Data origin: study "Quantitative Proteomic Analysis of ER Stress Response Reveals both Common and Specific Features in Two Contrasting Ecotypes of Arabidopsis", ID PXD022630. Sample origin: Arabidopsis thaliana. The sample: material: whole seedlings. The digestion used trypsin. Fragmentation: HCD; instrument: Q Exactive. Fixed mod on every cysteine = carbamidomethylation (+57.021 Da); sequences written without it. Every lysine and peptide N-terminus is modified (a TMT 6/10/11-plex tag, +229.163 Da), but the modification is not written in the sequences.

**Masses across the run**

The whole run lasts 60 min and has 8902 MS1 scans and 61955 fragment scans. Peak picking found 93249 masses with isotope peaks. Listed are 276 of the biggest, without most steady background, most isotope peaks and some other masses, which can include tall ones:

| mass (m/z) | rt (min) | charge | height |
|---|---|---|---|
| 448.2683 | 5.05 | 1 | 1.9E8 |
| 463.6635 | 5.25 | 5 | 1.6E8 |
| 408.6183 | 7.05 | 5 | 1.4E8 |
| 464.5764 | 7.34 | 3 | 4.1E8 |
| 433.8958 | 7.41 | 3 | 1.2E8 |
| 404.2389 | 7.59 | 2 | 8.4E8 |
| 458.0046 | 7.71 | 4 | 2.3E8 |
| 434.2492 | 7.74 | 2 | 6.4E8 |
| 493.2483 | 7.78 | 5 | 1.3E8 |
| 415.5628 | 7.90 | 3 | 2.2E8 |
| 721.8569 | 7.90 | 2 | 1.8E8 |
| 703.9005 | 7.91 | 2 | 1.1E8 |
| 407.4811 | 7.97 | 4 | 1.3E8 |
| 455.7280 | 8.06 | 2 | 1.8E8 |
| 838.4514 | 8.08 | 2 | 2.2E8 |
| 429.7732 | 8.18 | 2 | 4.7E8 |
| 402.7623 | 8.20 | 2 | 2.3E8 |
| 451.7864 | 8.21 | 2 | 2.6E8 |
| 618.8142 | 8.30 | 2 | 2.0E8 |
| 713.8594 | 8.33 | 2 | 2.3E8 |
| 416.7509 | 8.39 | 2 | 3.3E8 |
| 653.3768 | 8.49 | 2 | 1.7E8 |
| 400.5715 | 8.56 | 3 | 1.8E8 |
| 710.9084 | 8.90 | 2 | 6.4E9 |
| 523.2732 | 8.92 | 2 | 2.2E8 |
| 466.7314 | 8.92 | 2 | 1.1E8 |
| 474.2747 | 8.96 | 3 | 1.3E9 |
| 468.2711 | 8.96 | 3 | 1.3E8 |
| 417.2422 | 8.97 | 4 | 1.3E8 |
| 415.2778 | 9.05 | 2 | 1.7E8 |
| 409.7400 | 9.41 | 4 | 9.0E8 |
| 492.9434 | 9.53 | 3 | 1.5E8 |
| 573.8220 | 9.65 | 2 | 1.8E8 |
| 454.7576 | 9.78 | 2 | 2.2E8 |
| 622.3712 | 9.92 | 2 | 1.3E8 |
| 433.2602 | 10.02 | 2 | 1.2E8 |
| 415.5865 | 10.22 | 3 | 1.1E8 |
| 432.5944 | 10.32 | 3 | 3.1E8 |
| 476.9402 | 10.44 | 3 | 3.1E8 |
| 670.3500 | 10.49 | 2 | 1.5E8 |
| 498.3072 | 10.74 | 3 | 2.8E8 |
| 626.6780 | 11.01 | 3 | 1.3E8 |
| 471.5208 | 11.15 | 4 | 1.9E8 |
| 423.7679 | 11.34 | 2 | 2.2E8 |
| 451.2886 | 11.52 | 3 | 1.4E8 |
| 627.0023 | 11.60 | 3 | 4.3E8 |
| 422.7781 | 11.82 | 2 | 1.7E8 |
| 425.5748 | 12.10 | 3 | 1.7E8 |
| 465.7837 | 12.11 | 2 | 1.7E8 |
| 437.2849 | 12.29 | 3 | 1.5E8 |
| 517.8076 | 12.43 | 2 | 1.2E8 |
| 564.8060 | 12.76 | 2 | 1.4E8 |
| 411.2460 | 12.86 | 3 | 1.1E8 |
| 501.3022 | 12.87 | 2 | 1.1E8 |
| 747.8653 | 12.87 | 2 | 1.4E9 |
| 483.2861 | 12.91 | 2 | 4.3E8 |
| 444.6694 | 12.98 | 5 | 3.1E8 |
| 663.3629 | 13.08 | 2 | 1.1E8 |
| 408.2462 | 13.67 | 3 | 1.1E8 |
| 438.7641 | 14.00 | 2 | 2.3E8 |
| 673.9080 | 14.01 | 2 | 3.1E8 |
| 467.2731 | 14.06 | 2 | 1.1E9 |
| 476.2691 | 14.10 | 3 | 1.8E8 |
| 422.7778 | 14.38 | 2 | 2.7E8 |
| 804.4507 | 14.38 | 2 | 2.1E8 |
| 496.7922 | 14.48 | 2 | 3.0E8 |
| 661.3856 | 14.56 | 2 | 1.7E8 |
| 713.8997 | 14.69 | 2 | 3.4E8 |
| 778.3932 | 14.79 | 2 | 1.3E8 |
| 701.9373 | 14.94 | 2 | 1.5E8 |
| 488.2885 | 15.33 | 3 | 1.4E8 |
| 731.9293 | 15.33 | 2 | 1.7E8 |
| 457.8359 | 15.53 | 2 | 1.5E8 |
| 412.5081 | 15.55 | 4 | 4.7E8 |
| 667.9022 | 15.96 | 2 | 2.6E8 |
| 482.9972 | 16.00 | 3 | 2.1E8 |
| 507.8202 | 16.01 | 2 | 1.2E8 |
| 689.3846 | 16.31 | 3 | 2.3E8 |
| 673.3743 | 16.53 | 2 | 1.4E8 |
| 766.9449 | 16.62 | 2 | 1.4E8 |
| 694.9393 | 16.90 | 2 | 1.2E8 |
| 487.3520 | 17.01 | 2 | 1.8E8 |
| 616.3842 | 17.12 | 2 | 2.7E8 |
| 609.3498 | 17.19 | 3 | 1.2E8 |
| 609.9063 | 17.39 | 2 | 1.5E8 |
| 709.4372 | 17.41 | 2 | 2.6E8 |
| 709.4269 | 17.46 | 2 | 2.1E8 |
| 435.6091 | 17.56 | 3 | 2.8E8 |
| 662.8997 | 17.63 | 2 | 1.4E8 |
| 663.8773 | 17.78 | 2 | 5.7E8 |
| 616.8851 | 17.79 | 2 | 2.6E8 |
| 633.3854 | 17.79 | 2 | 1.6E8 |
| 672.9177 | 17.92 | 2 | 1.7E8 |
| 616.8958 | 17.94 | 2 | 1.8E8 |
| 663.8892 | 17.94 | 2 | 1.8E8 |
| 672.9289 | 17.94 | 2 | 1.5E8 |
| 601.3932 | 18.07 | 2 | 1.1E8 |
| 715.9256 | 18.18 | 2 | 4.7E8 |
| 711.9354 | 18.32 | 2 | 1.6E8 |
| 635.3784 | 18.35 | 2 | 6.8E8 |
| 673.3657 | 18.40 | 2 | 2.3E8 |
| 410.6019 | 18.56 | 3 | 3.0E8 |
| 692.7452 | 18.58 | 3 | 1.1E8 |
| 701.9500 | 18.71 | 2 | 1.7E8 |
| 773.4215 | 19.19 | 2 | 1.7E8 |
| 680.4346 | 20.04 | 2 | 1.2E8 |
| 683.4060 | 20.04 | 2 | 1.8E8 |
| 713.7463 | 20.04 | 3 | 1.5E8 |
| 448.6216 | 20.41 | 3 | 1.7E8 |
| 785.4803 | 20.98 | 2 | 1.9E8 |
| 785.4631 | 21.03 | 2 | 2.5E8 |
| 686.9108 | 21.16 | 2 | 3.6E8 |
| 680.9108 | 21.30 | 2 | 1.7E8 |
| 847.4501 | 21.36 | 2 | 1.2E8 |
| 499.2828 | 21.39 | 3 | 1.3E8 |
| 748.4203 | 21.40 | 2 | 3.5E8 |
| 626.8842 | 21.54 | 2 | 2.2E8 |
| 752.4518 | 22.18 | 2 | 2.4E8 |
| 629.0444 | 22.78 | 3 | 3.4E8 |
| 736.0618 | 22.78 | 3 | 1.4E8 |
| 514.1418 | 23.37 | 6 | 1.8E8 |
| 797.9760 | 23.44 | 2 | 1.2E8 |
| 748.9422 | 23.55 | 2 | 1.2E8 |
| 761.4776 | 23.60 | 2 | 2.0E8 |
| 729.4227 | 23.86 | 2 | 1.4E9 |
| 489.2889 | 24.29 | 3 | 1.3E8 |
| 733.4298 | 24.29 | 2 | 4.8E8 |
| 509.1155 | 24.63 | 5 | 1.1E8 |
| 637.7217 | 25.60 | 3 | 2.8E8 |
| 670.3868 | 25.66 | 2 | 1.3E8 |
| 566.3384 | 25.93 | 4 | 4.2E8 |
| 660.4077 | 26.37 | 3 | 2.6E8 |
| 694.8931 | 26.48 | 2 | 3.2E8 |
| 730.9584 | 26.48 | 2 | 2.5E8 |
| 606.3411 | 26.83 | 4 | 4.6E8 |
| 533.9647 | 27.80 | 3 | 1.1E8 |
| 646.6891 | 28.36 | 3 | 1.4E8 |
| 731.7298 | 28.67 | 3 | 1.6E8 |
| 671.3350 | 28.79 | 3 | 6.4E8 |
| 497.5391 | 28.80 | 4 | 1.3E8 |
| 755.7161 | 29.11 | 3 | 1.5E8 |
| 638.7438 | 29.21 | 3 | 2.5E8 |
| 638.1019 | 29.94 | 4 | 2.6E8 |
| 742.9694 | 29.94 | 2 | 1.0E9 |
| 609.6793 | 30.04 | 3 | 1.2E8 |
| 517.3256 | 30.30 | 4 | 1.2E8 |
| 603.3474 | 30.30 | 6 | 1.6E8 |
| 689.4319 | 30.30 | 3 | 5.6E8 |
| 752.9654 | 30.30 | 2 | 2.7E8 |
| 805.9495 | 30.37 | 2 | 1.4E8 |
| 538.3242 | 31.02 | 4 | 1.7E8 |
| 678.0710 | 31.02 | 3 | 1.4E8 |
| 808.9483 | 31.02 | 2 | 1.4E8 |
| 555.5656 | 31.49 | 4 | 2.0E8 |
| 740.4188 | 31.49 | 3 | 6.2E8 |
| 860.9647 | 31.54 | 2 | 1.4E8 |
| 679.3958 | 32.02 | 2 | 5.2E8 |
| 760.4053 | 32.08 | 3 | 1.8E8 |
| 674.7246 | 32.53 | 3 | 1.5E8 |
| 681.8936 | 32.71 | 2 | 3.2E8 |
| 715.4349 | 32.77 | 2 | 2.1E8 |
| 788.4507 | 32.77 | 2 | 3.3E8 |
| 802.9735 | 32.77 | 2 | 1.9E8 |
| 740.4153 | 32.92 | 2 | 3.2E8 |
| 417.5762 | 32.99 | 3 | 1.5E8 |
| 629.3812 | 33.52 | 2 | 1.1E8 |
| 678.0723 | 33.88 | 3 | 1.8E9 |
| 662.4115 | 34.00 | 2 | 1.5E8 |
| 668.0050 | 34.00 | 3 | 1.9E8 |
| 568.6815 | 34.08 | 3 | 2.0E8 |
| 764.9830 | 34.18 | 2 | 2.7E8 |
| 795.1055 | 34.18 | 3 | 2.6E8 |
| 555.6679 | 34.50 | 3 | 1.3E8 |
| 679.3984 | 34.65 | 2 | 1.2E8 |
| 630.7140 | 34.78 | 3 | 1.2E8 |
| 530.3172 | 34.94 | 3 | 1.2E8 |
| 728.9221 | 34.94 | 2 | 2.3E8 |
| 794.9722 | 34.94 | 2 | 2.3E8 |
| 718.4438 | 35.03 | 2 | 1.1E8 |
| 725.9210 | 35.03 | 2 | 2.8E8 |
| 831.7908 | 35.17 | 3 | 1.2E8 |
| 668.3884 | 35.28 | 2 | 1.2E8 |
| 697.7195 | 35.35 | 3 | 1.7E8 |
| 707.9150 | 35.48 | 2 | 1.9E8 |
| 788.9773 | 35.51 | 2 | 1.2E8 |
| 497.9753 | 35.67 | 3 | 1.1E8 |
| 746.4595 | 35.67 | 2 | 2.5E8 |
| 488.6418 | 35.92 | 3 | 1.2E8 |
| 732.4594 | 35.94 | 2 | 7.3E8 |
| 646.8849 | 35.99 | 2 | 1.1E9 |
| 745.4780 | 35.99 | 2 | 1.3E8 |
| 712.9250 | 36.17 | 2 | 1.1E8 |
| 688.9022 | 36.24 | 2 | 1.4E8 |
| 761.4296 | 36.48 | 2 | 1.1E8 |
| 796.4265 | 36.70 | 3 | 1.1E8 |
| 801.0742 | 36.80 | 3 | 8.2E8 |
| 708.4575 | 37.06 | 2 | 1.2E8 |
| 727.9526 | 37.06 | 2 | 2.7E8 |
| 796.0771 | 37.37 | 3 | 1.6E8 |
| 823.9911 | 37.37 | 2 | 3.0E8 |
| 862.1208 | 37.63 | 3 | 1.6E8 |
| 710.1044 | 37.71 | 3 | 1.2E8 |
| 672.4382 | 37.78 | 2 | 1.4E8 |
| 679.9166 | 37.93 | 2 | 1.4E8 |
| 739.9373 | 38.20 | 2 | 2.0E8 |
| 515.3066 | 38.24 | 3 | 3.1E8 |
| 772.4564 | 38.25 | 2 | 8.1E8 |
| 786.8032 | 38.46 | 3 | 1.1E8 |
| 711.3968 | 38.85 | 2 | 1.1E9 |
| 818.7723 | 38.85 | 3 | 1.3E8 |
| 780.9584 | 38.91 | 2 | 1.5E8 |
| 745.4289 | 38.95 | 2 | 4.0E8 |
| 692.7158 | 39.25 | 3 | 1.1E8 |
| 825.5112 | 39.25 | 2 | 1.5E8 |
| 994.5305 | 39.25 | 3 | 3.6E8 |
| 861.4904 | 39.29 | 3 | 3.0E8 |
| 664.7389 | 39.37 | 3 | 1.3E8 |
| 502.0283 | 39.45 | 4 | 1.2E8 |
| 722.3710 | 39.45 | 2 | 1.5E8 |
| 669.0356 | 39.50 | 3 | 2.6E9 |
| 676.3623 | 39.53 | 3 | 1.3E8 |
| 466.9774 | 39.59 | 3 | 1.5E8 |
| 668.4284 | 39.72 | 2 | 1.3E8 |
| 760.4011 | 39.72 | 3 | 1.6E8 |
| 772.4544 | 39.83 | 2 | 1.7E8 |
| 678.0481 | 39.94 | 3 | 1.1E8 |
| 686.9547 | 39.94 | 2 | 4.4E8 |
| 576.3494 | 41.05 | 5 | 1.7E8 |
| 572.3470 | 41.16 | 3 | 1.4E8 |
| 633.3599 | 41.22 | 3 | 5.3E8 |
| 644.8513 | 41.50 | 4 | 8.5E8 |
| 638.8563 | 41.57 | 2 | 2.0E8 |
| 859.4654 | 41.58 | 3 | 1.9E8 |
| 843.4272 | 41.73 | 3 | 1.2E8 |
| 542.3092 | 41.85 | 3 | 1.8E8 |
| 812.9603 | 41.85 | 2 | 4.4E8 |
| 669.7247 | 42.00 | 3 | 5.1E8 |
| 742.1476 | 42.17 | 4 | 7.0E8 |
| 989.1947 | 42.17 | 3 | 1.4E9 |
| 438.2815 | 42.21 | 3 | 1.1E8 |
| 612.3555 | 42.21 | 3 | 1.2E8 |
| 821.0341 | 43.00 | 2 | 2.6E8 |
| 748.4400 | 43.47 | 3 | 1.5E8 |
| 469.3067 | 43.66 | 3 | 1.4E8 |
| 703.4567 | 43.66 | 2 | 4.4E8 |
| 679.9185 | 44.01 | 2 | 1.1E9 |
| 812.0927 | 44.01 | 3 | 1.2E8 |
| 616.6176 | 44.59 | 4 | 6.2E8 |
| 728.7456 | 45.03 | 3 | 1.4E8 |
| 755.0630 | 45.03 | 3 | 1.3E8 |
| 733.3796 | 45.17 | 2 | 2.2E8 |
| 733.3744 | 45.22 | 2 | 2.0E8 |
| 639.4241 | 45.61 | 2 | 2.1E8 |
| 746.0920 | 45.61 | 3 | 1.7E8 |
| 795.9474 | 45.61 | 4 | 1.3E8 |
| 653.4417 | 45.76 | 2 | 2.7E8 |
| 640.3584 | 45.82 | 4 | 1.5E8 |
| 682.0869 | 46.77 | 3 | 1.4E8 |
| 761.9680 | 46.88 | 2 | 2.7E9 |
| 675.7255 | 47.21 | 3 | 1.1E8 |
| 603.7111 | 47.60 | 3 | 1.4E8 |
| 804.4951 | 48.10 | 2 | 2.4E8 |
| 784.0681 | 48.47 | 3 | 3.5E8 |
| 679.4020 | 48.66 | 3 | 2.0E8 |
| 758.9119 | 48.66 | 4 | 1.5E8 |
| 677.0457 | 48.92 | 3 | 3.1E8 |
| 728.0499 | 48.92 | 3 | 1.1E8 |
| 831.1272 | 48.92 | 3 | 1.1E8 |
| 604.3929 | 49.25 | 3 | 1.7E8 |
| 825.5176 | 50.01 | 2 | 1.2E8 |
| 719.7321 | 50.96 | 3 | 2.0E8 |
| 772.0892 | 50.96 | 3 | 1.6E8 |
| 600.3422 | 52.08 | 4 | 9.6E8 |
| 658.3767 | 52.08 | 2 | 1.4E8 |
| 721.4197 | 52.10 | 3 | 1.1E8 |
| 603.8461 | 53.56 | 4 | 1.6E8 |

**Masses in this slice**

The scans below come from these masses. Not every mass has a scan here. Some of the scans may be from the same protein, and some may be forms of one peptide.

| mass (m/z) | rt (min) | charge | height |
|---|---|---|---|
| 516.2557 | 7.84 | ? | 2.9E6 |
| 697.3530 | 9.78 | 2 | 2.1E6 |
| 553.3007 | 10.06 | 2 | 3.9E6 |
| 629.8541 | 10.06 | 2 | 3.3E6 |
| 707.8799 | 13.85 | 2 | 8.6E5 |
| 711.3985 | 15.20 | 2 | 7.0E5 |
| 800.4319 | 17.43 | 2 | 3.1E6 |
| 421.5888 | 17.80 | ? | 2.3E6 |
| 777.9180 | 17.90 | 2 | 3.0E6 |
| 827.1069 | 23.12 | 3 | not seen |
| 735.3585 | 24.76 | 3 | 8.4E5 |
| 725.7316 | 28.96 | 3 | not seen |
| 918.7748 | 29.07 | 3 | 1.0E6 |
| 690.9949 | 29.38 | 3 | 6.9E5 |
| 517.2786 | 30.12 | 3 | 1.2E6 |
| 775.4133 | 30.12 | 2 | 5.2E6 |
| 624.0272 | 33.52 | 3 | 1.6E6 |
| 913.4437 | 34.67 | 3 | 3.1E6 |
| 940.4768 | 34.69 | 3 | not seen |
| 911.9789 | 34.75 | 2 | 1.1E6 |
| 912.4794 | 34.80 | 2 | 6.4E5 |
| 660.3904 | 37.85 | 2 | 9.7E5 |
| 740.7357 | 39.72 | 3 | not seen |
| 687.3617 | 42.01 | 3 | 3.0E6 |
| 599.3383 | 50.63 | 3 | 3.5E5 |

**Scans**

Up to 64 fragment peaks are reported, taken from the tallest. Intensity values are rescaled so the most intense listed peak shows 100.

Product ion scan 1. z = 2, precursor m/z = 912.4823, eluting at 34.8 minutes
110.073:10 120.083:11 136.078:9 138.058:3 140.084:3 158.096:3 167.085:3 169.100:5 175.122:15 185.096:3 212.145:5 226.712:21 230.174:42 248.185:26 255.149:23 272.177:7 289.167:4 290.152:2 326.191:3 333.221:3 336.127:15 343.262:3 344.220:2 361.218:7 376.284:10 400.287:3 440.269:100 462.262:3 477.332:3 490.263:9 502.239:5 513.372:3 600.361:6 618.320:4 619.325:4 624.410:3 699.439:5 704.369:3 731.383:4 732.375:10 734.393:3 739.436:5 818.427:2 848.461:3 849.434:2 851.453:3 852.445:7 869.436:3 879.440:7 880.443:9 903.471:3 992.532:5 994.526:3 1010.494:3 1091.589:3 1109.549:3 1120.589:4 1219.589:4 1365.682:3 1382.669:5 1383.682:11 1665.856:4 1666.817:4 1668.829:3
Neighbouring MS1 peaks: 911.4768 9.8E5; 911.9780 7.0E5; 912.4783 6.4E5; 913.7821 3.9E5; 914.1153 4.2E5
Best hit: MEQNFLQFDPAPR picked at isotope +2
Assignment confidence: firm
Competing matches: none in contention
Peak identities:
mz,ion
440.269,y4
230.174,cleaved tag
255.149,y2-NH3
175.122,y1
120.083,imm(F)
732.375,b4
880.443,b5 iso1
490.263,b2
272.177,y2
852.445,a5 iso1
361.218,b1
879.440,b5
169.100,internal PA
992.532,b6
619.325,b3 iso1
618.320,b3
1120.589,b7
731.383,y12^2
462.262,a2
851.453,a5
333.221,a1
158.096,y1-NH3
326.191,y3-NH3
704.369,a4

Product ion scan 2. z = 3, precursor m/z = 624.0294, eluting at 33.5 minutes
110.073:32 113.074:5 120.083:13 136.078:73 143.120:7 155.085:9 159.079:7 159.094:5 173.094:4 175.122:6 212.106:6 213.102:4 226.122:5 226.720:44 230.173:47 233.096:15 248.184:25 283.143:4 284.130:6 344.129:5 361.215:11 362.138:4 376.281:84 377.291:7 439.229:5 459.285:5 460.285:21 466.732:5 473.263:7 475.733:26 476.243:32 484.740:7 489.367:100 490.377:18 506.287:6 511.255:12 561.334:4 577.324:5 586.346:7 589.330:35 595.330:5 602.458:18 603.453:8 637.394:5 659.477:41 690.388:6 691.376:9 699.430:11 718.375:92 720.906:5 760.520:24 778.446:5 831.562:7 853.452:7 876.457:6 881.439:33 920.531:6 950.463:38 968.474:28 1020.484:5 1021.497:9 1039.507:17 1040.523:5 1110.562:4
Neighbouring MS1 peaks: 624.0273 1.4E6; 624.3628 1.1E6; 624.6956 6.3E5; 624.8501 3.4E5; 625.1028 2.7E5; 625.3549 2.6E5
Best hit: MVEEYSAATGILK
Assignment confidence: firm
Competing matches: none in contention
Peak identities:
mz,ion
489.367,y2
718.375,b4
376.281,y1
136.078,imm(Y)
230.173,cleaved tag
659.477,y4
950.463,b6-H2O
589.330,b3
881.439,b5
968.474,b6
760.520,y5
460.285,b2
602.458,y3
490.377,y2 iso1
1039.507,b7
361.215,b1
155.085,internal AT-H2O
1021.497,b7-H2O
603.453,y3 iso1
853.452,a5
377.291,y1 iso1
159.079,internal SA
831.562,y6
690.388,a4
1040.523,b7 iso1
173.094,internal AT
561.334,a3

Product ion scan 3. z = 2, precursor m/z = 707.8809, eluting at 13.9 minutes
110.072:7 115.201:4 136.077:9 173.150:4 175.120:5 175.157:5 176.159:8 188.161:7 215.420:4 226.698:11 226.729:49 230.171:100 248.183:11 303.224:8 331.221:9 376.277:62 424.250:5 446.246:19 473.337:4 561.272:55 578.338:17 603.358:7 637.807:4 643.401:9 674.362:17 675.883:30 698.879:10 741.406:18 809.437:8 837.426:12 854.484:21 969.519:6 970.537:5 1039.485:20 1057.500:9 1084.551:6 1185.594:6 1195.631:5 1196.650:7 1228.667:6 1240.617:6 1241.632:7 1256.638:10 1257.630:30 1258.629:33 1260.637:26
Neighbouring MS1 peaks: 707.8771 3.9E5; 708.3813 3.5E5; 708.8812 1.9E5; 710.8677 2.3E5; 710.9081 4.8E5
Best hit: TDDLYSDK
Assignment confidence: firm
Competing matches: none in contention
Peak identities:
mz,ion
230.171,cleaved tag
376.277,y1
561.272,b3
854.484,y5
1039.485,b7
446.246,b2
741.406,y4
674.362,b4
578.338,y3
837.426,b5
698.879,p-H2O^2
331.221,b1
136.077,imm(Y)
303.224,a1
809.437,a5
969.519,y6
1084.551,y7
970.537,y6 iso1

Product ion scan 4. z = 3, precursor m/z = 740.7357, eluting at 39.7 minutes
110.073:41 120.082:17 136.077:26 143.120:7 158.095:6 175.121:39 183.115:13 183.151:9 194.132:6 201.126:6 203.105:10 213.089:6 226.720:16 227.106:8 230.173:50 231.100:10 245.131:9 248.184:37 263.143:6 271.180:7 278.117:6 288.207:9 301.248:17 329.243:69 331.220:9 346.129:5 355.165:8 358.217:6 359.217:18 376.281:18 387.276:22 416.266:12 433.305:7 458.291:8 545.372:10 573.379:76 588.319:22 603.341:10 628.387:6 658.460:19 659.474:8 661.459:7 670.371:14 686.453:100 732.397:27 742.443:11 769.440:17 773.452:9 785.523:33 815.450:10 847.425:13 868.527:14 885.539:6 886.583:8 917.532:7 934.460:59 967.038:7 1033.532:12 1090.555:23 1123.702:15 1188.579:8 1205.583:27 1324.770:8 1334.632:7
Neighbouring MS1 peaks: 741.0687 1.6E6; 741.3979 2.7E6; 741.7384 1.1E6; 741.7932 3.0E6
Best hit: VPFIVTEN(deam)GVSDETDVIR
Assignment confidence: firm
Competing matches: none in contention
Peak identities:
mz,ion
686.453,b4
329.243,b1
934.460,y8
230.173,cleaved tag
175.121,y1
785.523,b5
1205.583,y11
732.397,y6
1090.555,y10
387.276,y3
658.460,a4
301.248,a1
120.082,imm(F)
847.425,y7
183.115,internal VT-H2O
1033.532,y9
203.105,internal TE-CO
231.100,internal TE
545.372,a3
245.131,internal PF
288.207,y2
659.474,a4 iso1
271.180,y2-NH3
1334.632,y12
158.095,y1-NH3
213.089,internal TE-H2O
201.126,internal VT
358.217,internal PFI
346.129,internal TEN(deam)

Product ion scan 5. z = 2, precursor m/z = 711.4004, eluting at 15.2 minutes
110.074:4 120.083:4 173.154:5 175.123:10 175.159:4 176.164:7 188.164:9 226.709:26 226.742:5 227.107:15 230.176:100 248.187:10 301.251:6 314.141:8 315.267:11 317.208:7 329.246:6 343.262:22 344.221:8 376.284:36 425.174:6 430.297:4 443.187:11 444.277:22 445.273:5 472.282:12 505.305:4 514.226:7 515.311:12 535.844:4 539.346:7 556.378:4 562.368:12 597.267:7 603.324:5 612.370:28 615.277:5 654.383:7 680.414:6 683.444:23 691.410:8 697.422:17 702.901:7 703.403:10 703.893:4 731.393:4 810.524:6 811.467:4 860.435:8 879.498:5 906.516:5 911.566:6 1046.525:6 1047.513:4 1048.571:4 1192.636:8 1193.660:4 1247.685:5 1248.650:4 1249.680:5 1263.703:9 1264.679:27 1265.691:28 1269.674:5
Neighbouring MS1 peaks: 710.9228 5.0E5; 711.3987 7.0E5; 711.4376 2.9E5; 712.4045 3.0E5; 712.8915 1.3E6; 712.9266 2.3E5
Best hit: NQMQEWK
Assignment confidence: firm
Competing matches: none in contention
Peak identities:
mz,ion
230.176,cleaved tag
376.284,y1
562.368,y2
472.282,b2
860.435,b5
344.221,b1
691.410,y3
1046.525,b6
603.324,b3
1047.513,b6 iso1
731.393,b4

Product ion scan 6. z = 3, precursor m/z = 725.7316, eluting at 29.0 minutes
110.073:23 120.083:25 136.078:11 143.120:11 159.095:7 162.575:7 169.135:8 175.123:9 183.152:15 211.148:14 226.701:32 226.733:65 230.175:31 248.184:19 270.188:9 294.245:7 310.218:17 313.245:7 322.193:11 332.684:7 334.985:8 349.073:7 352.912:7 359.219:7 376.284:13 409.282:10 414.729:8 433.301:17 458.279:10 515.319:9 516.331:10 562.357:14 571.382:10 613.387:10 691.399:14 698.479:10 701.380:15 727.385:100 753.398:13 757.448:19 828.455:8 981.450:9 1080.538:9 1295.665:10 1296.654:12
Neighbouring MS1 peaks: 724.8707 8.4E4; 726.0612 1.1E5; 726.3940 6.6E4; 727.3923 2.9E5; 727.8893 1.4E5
Best hit: EVLADFNSIEHEEGK
Assignment confidence: firm
Competing matches: none in contention
Peak identities:
mz,ion
230.175,cleaved tag
120.083,imm(F)
110.073,imm(H)
757.448,b5
433.301,y2
701.380,y10-NH3^2
562.357,y3
691.399,y4
376.284,y1
571.382,b3
458.279,b2
828.455,y5
414.729,y5^2
359.219,b1

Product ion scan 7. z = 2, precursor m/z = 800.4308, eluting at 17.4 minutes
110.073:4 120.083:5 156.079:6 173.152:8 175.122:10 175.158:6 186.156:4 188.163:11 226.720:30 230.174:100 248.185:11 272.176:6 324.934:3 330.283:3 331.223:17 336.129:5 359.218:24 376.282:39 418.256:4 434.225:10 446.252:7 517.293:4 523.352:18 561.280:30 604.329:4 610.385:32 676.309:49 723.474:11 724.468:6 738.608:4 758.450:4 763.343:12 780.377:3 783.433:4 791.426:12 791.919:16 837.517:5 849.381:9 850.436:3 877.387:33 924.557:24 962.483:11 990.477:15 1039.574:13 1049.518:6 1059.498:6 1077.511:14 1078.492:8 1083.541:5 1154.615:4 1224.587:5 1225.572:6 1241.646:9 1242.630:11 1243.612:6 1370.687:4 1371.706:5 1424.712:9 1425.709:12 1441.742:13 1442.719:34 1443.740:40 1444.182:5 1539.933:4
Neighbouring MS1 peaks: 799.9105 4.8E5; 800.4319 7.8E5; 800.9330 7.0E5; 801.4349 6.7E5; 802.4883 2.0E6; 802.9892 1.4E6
Best hit: ESDDSNLSFK
Assignment confidence: firm
Competing matches: none in contention
Peak identities:
mz,ion
230.174,cleaved tag
676.309,b4
376.282,y1
877.387,b6
610.385,y3
561.280,b3
359.218,b1
924.557,y6
523.352,y2
331.223,a1
791.919,p-NH3^2
990.477,b7
1077.511,b8
1039.574,y7
791.426,p-H2O^2
763.343,b5
1242.630,y9 iso1
723.474,y4
962.483,a7
1241.646,y9
849.381,a6
446.252,b2
724.468,y4 iso1
1049.518,a8
1059.498,b8-H2O
1225.572,b9 iso1
1243.612,y9 iso2
1224.587,b9
837.517,y5
120.083,imm(F)
418.256,a2
1154.615,y8

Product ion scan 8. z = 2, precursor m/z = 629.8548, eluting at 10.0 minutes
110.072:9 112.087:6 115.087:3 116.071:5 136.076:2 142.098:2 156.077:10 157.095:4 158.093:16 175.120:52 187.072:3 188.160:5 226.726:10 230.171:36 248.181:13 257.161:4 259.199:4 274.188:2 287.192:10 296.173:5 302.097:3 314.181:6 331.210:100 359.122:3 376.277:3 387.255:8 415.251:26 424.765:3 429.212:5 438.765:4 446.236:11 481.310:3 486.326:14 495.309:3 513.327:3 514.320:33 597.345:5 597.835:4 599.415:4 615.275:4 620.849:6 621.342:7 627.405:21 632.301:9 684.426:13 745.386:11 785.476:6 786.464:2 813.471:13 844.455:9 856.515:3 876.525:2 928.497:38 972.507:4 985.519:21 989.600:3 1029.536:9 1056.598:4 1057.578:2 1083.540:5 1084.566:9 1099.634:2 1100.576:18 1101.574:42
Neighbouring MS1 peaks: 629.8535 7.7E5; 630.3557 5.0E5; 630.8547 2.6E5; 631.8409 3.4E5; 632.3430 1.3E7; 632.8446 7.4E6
Best hit: GQVIGEDGVR
Assignment confidence: firm
Competing matches: none in contention
Peak identities:
mz,ion
331.210,y3
175.120,y1
928.497,b7
230.171,cleaved tag
514.320,b3
415.251,b2
985.519,b8
627.405,b4
158.093,y1-NH3
486.326,a3
684.426,b5
813.471,b6
446.236,y4
745.386,y7
287.192,b1
844.455,y8
632.301,y6
387.255,a2
621.342,p-NH3^2
314.181,y3-NH3
112.087,imm(R-NH3)
785.476,a6
620.849,p-H2O^2
429.212,y4-NH3
599.415,a4
615.275,y6-NH3
257.161,y2-NH3
157.095,internal GV
972.507,y9
259.199,a1
302.097,internal GED
359.122,internal GEDG
187.072,internal GE
274.188,y2

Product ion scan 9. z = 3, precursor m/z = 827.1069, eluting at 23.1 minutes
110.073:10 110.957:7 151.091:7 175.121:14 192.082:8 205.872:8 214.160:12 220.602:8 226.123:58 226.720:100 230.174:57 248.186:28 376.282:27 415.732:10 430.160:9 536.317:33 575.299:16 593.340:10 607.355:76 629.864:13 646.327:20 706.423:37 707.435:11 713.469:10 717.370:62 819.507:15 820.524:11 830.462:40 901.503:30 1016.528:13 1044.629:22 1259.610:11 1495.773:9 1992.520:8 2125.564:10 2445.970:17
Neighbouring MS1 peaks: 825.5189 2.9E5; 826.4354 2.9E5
Best hit: ETDAAIAN(deam)GADSSPQLVACK picked at isotope +2
Assignment confidence: good
Competing matches: none in contention
Peak identities:
mz,ion
607.355,y3
717.370,b5
226.123,internal PQ
230.174,cleaved tag
830.462,b6
706.423,y4
536.317,y2
901.503,b7
376.282,y1
1044.629,y7
646.327,b4
575.299,b3
819.507,y5
1016.528,b8
1259.610,b11
707.435,y4 iso1
820.524,y5 iso1

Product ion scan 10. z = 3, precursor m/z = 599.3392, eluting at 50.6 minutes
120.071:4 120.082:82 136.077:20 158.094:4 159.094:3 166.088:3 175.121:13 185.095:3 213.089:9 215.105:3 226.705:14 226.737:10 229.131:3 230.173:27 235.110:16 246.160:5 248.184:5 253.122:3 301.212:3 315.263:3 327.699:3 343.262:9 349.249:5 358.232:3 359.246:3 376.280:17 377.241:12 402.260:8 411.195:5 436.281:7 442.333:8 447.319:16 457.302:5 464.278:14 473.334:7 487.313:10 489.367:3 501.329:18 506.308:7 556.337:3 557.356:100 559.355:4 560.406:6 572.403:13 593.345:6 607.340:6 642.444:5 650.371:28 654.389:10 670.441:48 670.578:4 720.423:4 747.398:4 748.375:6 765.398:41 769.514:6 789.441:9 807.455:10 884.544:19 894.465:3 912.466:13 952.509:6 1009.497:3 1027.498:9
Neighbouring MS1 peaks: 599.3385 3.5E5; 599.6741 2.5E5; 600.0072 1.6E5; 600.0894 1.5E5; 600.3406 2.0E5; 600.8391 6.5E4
Best hit: LVDIVDFN(deam)GSFLAR
Assignment confidence: firm
Competing matches: none in contention
Peak identities:
mz,ion
557.356,b3
120.082,imm(F)
670.441,b4
765.398,y7
650.371,y6
230.173,cleaved tag
884.544,b6
235.110,internal SF
912.466,y8
175.121,y1
1027.498,y9
343.262,b1
442.333,b2
506.308,y4
769.514,b5
748.375,y7-NH3
593.345,y5
246.160,y2
642.444,a4
747.398,y7-H2O
158.094,y1-NH3
359.246,y3
1009.497,y9-H2O
229.131,y2-NH3
894.465,y8-H2O
315.263,a1
215.105,internal VD

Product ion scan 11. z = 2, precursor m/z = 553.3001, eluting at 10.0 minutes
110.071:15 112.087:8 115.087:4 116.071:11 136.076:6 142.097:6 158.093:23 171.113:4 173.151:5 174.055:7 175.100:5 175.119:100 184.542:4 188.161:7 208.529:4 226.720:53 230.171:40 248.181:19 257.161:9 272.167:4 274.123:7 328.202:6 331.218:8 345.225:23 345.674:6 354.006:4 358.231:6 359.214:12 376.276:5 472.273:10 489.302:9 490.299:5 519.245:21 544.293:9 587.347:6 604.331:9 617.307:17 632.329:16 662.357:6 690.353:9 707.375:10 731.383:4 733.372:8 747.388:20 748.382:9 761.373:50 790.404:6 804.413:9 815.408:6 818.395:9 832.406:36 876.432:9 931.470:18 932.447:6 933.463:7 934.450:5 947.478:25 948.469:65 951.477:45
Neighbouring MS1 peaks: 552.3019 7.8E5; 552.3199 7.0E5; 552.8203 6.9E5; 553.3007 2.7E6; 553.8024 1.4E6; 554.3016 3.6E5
Best hit: ECLEAVR
Assignment confidence: good
Competing matches: none in contention
Peak identities:
mz,ion
175.119,y1
761.373,b4
230.171,cleaved tag
832.406,b5
158.093,y1-NH3
345.225,y3
519.245,b2
747.388,y6
931.470,b6
632.329,b3
359.214,b1
748.382,y6 iso1
257.161,y2-NH3
804.413,a5
604.331,a3
544.293,p-H2O^2
733.372,a4
112.087,imm(R-NH3)
331.218,a1
274.123,internal CL
587.347,y5
328.202,y3-NH3
171.113,internal AV

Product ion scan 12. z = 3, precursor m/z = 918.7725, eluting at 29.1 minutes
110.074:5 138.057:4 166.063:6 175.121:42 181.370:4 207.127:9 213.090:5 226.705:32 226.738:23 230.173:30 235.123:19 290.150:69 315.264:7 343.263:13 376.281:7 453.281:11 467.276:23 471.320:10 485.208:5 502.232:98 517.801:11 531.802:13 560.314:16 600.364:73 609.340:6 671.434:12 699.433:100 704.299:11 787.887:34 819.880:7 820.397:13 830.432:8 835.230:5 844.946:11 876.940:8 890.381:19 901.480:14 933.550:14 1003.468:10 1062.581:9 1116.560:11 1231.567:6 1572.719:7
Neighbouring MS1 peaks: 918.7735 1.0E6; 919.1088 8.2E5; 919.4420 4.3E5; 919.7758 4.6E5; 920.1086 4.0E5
Best hit: IQEVPHEGPM(ox)CDLLWSDPDDR
Assignment confidence: firm
Competing matches: none in contention
Peak identities:
mz,ion
699.433,b4
502.232,y4
600.364,b3
290.150,y2
175.121,y1
230.173,cleaved tag
467.276,b6^2
890.381,y7
235.123,internal PH
560.314,b8^2
933.550,b6
531.802,b7^2
343.263,b1
671.434,a4
1116.560,y9
704.299,y6
1003.468,y8
471.320,b2
1062.581,b7
207.127,internal PH-CO
315.264,a1
819.880,b12^2
1231.567,y10
485.208,y4-NH3
213.090,internal DP
110.074,imm(H)

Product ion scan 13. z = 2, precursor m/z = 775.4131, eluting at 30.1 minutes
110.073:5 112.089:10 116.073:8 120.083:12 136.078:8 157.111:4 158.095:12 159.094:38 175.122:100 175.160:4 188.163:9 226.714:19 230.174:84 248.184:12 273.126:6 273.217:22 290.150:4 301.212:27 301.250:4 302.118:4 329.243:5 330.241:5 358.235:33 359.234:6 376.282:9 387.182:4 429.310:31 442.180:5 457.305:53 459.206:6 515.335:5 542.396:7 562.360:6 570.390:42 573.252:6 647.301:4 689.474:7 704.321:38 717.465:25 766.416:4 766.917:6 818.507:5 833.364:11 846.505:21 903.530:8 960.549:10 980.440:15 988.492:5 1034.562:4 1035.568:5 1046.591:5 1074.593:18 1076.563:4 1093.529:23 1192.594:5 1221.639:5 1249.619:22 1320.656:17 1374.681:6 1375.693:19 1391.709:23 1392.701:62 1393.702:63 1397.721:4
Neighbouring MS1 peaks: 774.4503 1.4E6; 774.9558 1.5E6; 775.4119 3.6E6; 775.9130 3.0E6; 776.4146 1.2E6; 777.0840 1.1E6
Best hit: AGVLFEGGNWDR
Assignment confidence: firm
Competing matches: none in contention
Peak identities:
mz,ion
175.122,y1
230.174,cleaved tag
457.305,b3
570.390,b4
704.321,y6
159.094,imm(W)
358.235,b2
429.310,a3
301.212,b1
717.465,b5
1093.529,y9
273.217,a1
1249.619,y11
846.505,b6
1375.693,b11
1074.593,b9
980.440,y8
158.095,y1-NH3
120.083,imm(F)
833.364,y7
960.549,b8
112.089,imm(R-NH3)
903.530,b7
689.474,a5
542.396,a4
573.252,y4-NH3
273.126,y2-NH3
459.206,y3-NH3
359.234,b2 iso1
766.917,p-H2O^2 iso1
818.507,a6
1192.594,y10
1046.591,a9
330.241,a2
647.301,y5
766.416,p-H2O^2
290.150,y2
157.111,y1-H2O
302.118,internal WD

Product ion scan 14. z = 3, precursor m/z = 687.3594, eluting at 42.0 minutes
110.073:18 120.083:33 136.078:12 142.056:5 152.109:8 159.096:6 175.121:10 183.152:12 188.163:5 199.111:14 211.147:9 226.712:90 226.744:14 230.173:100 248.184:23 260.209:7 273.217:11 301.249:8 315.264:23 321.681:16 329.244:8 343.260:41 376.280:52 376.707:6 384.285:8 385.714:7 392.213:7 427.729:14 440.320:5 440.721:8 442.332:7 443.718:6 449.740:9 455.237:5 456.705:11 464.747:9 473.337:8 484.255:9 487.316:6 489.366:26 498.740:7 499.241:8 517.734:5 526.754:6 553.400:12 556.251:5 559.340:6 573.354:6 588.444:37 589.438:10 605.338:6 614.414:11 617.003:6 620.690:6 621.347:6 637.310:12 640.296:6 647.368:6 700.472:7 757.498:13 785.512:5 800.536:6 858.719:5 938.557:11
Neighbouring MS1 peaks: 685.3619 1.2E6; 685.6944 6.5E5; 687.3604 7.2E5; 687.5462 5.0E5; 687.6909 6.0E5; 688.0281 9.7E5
Best hit: no confident match

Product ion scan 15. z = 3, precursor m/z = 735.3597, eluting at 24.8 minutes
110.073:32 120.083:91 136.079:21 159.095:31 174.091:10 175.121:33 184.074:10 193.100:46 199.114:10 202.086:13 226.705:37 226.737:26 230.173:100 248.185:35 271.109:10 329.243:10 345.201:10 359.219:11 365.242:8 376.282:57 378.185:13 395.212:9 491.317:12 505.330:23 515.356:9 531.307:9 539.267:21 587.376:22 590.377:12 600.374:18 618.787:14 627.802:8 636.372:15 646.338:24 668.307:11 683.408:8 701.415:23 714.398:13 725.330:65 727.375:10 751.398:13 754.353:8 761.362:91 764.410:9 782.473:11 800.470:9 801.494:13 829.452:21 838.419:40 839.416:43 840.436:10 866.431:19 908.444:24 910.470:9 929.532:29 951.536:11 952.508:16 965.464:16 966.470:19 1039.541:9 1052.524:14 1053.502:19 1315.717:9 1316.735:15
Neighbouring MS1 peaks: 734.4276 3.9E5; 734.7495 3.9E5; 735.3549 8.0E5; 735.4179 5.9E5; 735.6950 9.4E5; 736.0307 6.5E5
Best hit: EATDDFGSNSLIGEGSYGR
Assignment confidence: firm
Competing matches: none in contention
Peak identities:
mz,ion
230.173,cleaved tag
120.083,imm(F)
761.362,b5
725.330,y7
839.416,y8 iso1
838.419,y8
175.121,y1
646.338,b4
908.444,b6
539.267,y5
136.079,imm(Y)
966.470,b7 iso1
965.464,b7
378.185,y3-NH3
668.307,y6
359.219,b1
531.307,b3
395.212,y3

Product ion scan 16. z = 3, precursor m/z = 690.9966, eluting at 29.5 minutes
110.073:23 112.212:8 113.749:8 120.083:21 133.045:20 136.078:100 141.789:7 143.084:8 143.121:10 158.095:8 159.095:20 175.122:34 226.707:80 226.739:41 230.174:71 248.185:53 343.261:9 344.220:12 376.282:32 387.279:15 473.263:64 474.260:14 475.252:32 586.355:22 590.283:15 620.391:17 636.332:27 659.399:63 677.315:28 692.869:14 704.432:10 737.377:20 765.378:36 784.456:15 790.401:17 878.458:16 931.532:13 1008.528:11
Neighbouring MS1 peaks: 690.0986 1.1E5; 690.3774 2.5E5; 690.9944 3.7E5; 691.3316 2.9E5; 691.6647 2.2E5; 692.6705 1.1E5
Best hit: NEYELENCLSDWNR
Assignment confidence: firm
Competing matches: none in contention
Peak identities:
mz,ion
136.078,imm(Y)
230.174,cleaved tag
473.263,b2
765.378,b4
175.122,y1
475.252,y3
677.315,y5
636.332,b3
737.377,a4
159.095,imm(W)
133.045,imm(C(cam))
790.401,y6
878.458,b5
590.283,y4
474.260,b2 iso1
344.220,b1
158.095,y1-NH3

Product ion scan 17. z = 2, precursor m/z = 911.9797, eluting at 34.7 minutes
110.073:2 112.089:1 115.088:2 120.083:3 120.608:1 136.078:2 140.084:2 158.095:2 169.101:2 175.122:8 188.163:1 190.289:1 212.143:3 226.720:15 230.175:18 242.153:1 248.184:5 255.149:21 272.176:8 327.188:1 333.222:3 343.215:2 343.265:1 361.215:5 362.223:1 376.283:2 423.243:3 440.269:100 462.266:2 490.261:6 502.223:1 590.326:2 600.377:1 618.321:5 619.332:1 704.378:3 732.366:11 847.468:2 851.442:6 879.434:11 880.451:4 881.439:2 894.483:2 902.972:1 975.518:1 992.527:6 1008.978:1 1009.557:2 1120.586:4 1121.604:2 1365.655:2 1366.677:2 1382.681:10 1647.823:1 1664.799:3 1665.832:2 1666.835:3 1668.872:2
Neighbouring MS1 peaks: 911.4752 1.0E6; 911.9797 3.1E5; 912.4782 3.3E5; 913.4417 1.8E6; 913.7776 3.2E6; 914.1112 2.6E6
Best hit: MEQNFLQFDPAPR picked at isotope +1
Assignment confidence: firm
Competing matches: none in contention
Peak identities:
mz,ion
440.269,y4
255.149,y2-NH3
230.175,cleaved tag
879.434,b5
732.366,b4
1382.681,b9
175.122,y1
272.176,y2
490.261,b2
851.442,a5
992.527,b6
361.215,b1
618.321,b3
880.451,b5 iso1
1120.586,b7
120.083,imm(F)
333.222,a1
704.378,a4
423.243,y4-NH3
1366.677,b9-NH3 iso1
462.266,a2
590.326,a3
1121.604,b7 iso1
169.101,internal PA
1365.655,b9-NH3
881.439,b5 iso2
343.215,y3
158.095,y1-NH3
112.089,imm(R-NH3)
619.332,b3 iso1
1647.823,b12
902.972,p-NH3^2
362.223,b1 iso1
242.153,internal LQ

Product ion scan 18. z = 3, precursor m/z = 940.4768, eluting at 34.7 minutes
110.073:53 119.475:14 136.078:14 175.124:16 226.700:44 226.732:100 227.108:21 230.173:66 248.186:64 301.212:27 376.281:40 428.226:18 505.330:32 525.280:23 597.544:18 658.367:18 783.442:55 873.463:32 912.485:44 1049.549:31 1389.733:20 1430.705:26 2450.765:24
Best hit: AWGNQSIEEADPEIHEFMEK picked at isotope +1
Assignment confidence: good
Competing matches: none in contention
Peak identities:
mz,ion
230.173,cleaved tag
783.442,y4
110.073,imm(H)
912.485,y5
376.281,y1
873.463,b6
505.330,y2
1049.549,y6
301.212,b1
1430.705,b11
525.280,y6^2
227.108,internal PE
658.367,b4

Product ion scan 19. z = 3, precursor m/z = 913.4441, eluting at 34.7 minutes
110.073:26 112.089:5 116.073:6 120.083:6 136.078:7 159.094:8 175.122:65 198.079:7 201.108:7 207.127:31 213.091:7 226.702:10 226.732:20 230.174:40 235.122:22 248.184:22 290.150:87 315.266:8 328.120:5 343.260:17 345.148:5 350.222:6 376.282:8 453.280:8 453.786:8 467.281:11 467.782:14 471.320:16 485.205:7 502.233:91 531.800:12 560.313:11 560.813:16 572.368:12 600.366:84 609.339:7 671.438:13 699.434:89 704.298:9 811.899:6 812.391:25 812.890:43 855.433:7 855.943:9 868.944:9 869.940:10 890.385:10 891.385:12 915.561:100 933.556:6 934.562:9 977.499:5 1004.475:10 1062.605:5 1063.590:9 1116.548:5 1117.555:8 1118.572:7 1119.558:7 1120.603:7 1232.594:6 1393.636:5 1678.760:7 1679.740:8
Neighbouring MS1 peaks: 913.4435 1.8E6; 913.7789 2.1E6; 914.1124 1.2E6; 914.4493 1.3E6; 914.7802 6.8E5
Against scan 12, this peptide measures about 15.99 Da lighter. Recurring here: that scan's b7^2, b8^2, y1, y2, y4, y6, y7 and y9. Moved by the same mass, divided by the ion's charge: scan 12's b12^2 to 811.899.
Best hit: IQEVPHEGPMCDLLWSDPDDR
Assignment confidence: firm
Competing matches: none in contention
Peak identities:
mz,ion
502.233,y4
699.434,b4
290.150,y2
600.366,b3
175.122,y1
230.174,cleaved tag
207.127,internal PH-CO
110.073,imm(H)
235.122,internal PH
343.260,b1
471.320,b2
671.438,a4
531.800,b7^2
891.385,y7 iso1
572.368,a3
467.281,b6^2
560.313,b8^2
890.385,y7
704.298,y6
315.266,a1
159.094,imm(W)
213.091,internal DP
485.205,y4-NH3
811.899,b12^2
933.556,b6
328.120,internal DPD
1116.548,y9
1062.605,b7
112.089,imm(R-NH3)

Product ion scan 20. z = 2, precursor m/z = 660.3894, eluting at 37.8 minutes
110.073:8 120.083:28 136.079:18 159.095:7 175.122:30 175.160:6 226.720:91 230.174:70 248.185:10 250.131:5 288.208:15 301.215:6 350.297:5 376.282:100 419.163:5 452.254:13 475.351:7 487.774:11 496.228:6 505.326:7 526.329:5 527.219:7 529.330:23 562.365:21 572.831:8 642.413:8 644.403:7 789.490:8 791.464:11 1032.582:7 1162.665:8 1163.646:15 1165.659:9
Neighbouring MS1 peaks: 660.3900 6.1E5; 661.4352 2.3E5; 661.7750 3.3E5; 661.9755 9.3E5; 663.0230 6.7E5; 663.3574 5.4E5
Best hit: ALDLFNEIR
Assignment confidence: good
Competing matches: none in contention
Peak identities:
mz,ion
230.174,cleaved tag
175.122,y1
120.083,imm(F)
529.330,b3
288.208,y2
791.464,y6
642.413,b4
789.490,b5
1032.582,b7
301.215,b1

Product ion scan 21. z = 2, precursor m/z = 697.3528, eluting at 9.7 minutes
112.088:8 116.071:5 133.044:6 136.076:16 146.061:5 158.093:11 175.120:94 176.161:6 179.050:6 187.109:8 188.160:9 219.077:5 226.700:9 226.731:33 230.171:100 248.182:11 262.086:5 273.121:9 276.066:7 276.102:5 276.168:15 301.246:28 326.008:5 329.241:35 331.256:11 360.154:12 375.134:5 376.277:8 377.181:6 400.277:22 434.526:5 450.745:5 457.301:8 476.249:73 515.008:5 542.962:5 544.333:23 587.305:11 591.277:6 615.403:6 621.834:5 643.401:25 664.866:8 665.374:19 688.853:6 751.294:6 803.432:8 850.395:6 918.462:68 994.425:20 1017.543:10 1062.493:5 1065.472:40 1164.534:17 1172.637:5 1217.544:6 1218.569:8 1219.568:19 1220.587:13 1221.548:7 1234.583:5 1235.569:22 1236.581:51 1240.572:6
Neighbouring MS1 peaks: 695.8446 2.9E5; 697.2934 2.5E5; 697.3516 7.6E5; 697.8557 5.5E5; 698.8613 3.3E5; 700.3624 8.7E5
Best hit: VAGSVCDVSDR
Assignment confidence: good
Competing matches: none in contention
Peak identities:
mz,ion
230.171,cleaved tag
175.120,y1
476.249,y4
918.462,b7
1065.472,y10
329.241,b1
301.246,a1
643.401,b5
544.333,b4
400.277,b2
994.425,y9
360.154,y3-NH3
158.093,y1-NH3
1017.543,b8
273.121,y2-NH3
803.432,b6
187.109,internal SV
112.088,imm(R-NH3)
457.301,b3
276.066,internal CD
591.277,y5
377.181,y3
133.044,imm(C(cam))
615.403,a5
375.134,internal VCD

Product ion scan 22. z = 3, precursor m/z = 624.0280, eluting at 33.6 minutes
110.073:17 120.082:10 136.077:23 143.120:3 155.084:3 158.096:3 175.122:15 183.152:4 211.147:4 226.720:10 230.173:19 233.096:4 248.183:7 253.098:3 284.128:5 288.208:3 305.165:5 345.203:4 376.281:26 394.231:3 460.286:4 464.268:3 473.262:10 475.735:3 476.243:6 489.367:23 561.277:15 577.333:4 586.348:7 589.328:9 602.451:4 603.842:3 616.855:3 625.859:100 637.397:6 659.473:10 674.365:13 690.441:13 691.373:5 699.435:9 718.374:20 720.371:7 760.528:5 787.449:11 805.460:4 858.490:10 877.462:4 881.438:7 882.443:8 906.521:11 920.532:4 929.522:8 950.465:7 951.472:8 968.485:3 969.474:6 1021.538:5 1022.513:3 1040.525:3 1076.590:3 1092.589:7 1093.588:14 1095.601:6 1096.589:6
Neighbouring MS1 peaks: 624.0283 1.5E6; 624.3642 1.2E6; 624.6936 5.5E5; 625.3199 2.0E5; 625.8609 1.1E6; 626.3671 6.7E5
Same precursor as scan 2 and at about the same time. Recurring here: that scan's b3, b4, b5, y1, y2, y3, y4 and y5.
Best hit: MVEEYSAATGILK
Assignment confidence: firm
Competing matches: none in contention
Peak identities:
mz,ion
376.281,y1
489.367,y2
136.077,imm(Y)
718.374,b4
230.173,cleaved tag
659.473,y4
589.328,b3
882.443,b5 iso1
881.438,b5
950.465,b6-H2O
760.528,y5
602.451,y3
460.286,b2

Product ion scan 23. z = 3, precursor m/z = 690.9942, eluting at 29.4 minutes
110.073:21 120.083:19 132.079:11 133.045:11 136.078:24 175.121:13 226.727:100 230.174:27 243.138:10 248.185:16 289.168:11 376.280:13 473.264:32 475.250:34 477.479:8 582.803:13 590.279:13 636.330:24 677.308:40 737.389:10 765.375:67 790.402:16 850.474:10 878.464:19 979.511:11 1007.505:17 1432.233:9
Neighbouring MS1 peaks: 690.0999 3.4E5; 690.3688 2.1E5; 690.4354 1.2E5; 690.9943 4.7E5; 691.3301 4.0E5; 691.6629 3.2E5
Same precursor as scan 16 and at about the same time. Shared peaks include scan 16's b3, b4, b5, y1, y3, y4, y5 and y6.
Best hit: NEYELENCLSDWNR
Assignment confidence: firm
Competing matches: none in contention
Peak identities:
mz,ion
765.375,b4
677.308,y5
475.250,y3
473.264,b2
230.174,cleaved tag
136.078,imm(Y)
636.330,b3
878.464,b5
1007.505,b6
790.402,y6
175.121,y1
590.279,y4
133.045,imm(C(cam))
979.511,a6
289.168,y2
737.389,a4
850.474,a5
243.138,internal EL

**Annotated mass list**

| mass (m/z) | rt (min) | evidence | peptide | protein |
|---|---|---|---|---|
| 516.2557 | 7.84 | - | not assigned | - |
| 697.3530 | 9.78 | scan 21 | VAGSVCDVSDR | At2g29260 |
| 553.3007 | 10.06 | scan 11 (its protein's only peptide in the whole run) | ECLEAVR | TTL3 (or a close relative) (rests on one peptide) |
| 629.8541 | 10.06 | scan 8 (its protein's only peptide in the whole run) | GQVIGEDGVR | DAPB3 (rests on one peptide) |
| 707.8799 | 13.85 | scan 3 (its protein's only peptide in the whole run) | TDDLYSDK | RSA1 (rests on one peptide) |
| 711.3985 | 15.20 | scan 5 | NQMQEWK | NOA1 |
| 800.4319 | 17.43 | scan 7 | ESDDSNLSFK | ndhS |
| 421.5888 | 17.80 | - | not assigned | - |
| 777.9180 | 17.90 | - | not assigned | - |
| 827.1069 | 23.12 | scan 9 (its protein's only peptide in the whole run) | ETDAAIAN(deam)GADSSPQLVACK picked at isotope +2 | TTL3 (rests on one peptide) |
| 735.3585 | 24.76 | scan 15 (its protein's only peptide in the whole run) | EATDDFGSNSLIGEGSYGR | At2g47060 (rests on one peptide) |
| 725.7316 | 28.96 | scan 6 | EVLADFNSIEHEEGK | hypothetical protein (A0A7G2EIX0) |
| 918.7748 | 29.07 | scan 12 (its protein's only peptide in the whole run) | IQEVPHEGPM(ox)CDLLWSDPDDR | PP2A1 (or a close relative) (rests on one peptide) |
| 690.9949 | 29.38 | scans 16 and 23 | NEYELENCLSDWNR | At2g29260 |
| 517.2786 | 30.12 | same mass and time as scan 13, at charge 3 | AGVLFEGGNWDR | ndhS |
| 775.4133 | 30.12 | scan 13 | AGVLFEGGNWDR | ndhS |
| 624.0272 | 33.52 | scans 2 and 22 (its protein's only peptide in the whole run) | MVEEYSAATGILK | SDR3a (rests on one peptide) |
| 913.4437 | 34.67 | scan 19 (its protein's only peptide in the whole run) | IQEVPHEGPMCDLLWSDPDDR | PP2A1 (or a close relative) (rests on one peptide) |
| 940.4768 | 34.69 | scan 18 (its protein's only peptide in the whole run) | AWGNQSIEEADPEIHEFMEK picked at isotope +1 | SHM6 (rests on one peptide) |
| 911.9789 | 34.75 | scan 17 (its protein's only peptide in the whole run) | MEQNFLQFDPAPR picked at isotope +1 | PP2A1 (or a close relative) (rests on one peptide) |
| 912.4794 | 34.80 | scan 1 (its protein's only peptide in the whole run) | MEQNFLQFDPAPR picked at isotope +2 | PP2A1 (or a close relative) (rests on one peptide) |
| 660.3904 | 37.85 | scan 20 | ALDLFNEIR | hypothetical protein (A0A7G2EIX0) |
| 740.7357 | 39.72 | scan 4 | VPFIVTEN(deam)GVSDETDVIR | hypothetical protein (A0A7G2EIX0) |
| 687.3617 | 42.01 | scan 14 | not assigned | - |
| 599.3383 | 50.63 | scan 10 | LVDIVDFN(deam)GSFLAR | NOA1 |

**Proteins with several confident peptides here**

- Scans 1, 12, 17 and 19: 2 peptides of Serine/threonine-protein phosphatase PP2A-1 catalytic subunit (PP2A1, Q07099). These scans cover residues 183-203 and 279-291 of its 306 residues. Each could also come from a close relative.
- Scans 4, 6 and 20: 3 peptides of hypothetical protein (AT9943_LOCUS10295, A0A7G2EIX0). These scans cover residues 46-60, 423-440 and 1400-1408 of its 3277 residues.
- Scans 5 and 10: 2 peptides of NO-associated protein 1, chloroplastic/mitochondrial (NOA1, Q66GP9). These scans cover residues 195-208 and 456-462 of its 561 residues.
- Scans 7 and 13: 2 peptides of NAD(P)H-quinone oxidoreductase subunit S, chloroplastic (ndhS, Q9T0A4). These scans cover residues 96-105 and 199-210 of its 250 residues.
- Scans 9 and 11: 2 peptides of Inactive TPR repeat-containing thioredoxin TTL3 (TTL3, Q9SIN1). These scans cover residues 276-282 and 351-370 of its 691 residues. 1 of the peptides could also come from a close relative.
- Scans 16, 21 and 23: 2 peptides of Tropinone reductase homolog At2g29260, chloroplastic (At2g29260, Q9ZW12). These scans cover residues 103-116 and 121-131 of its 322 residues.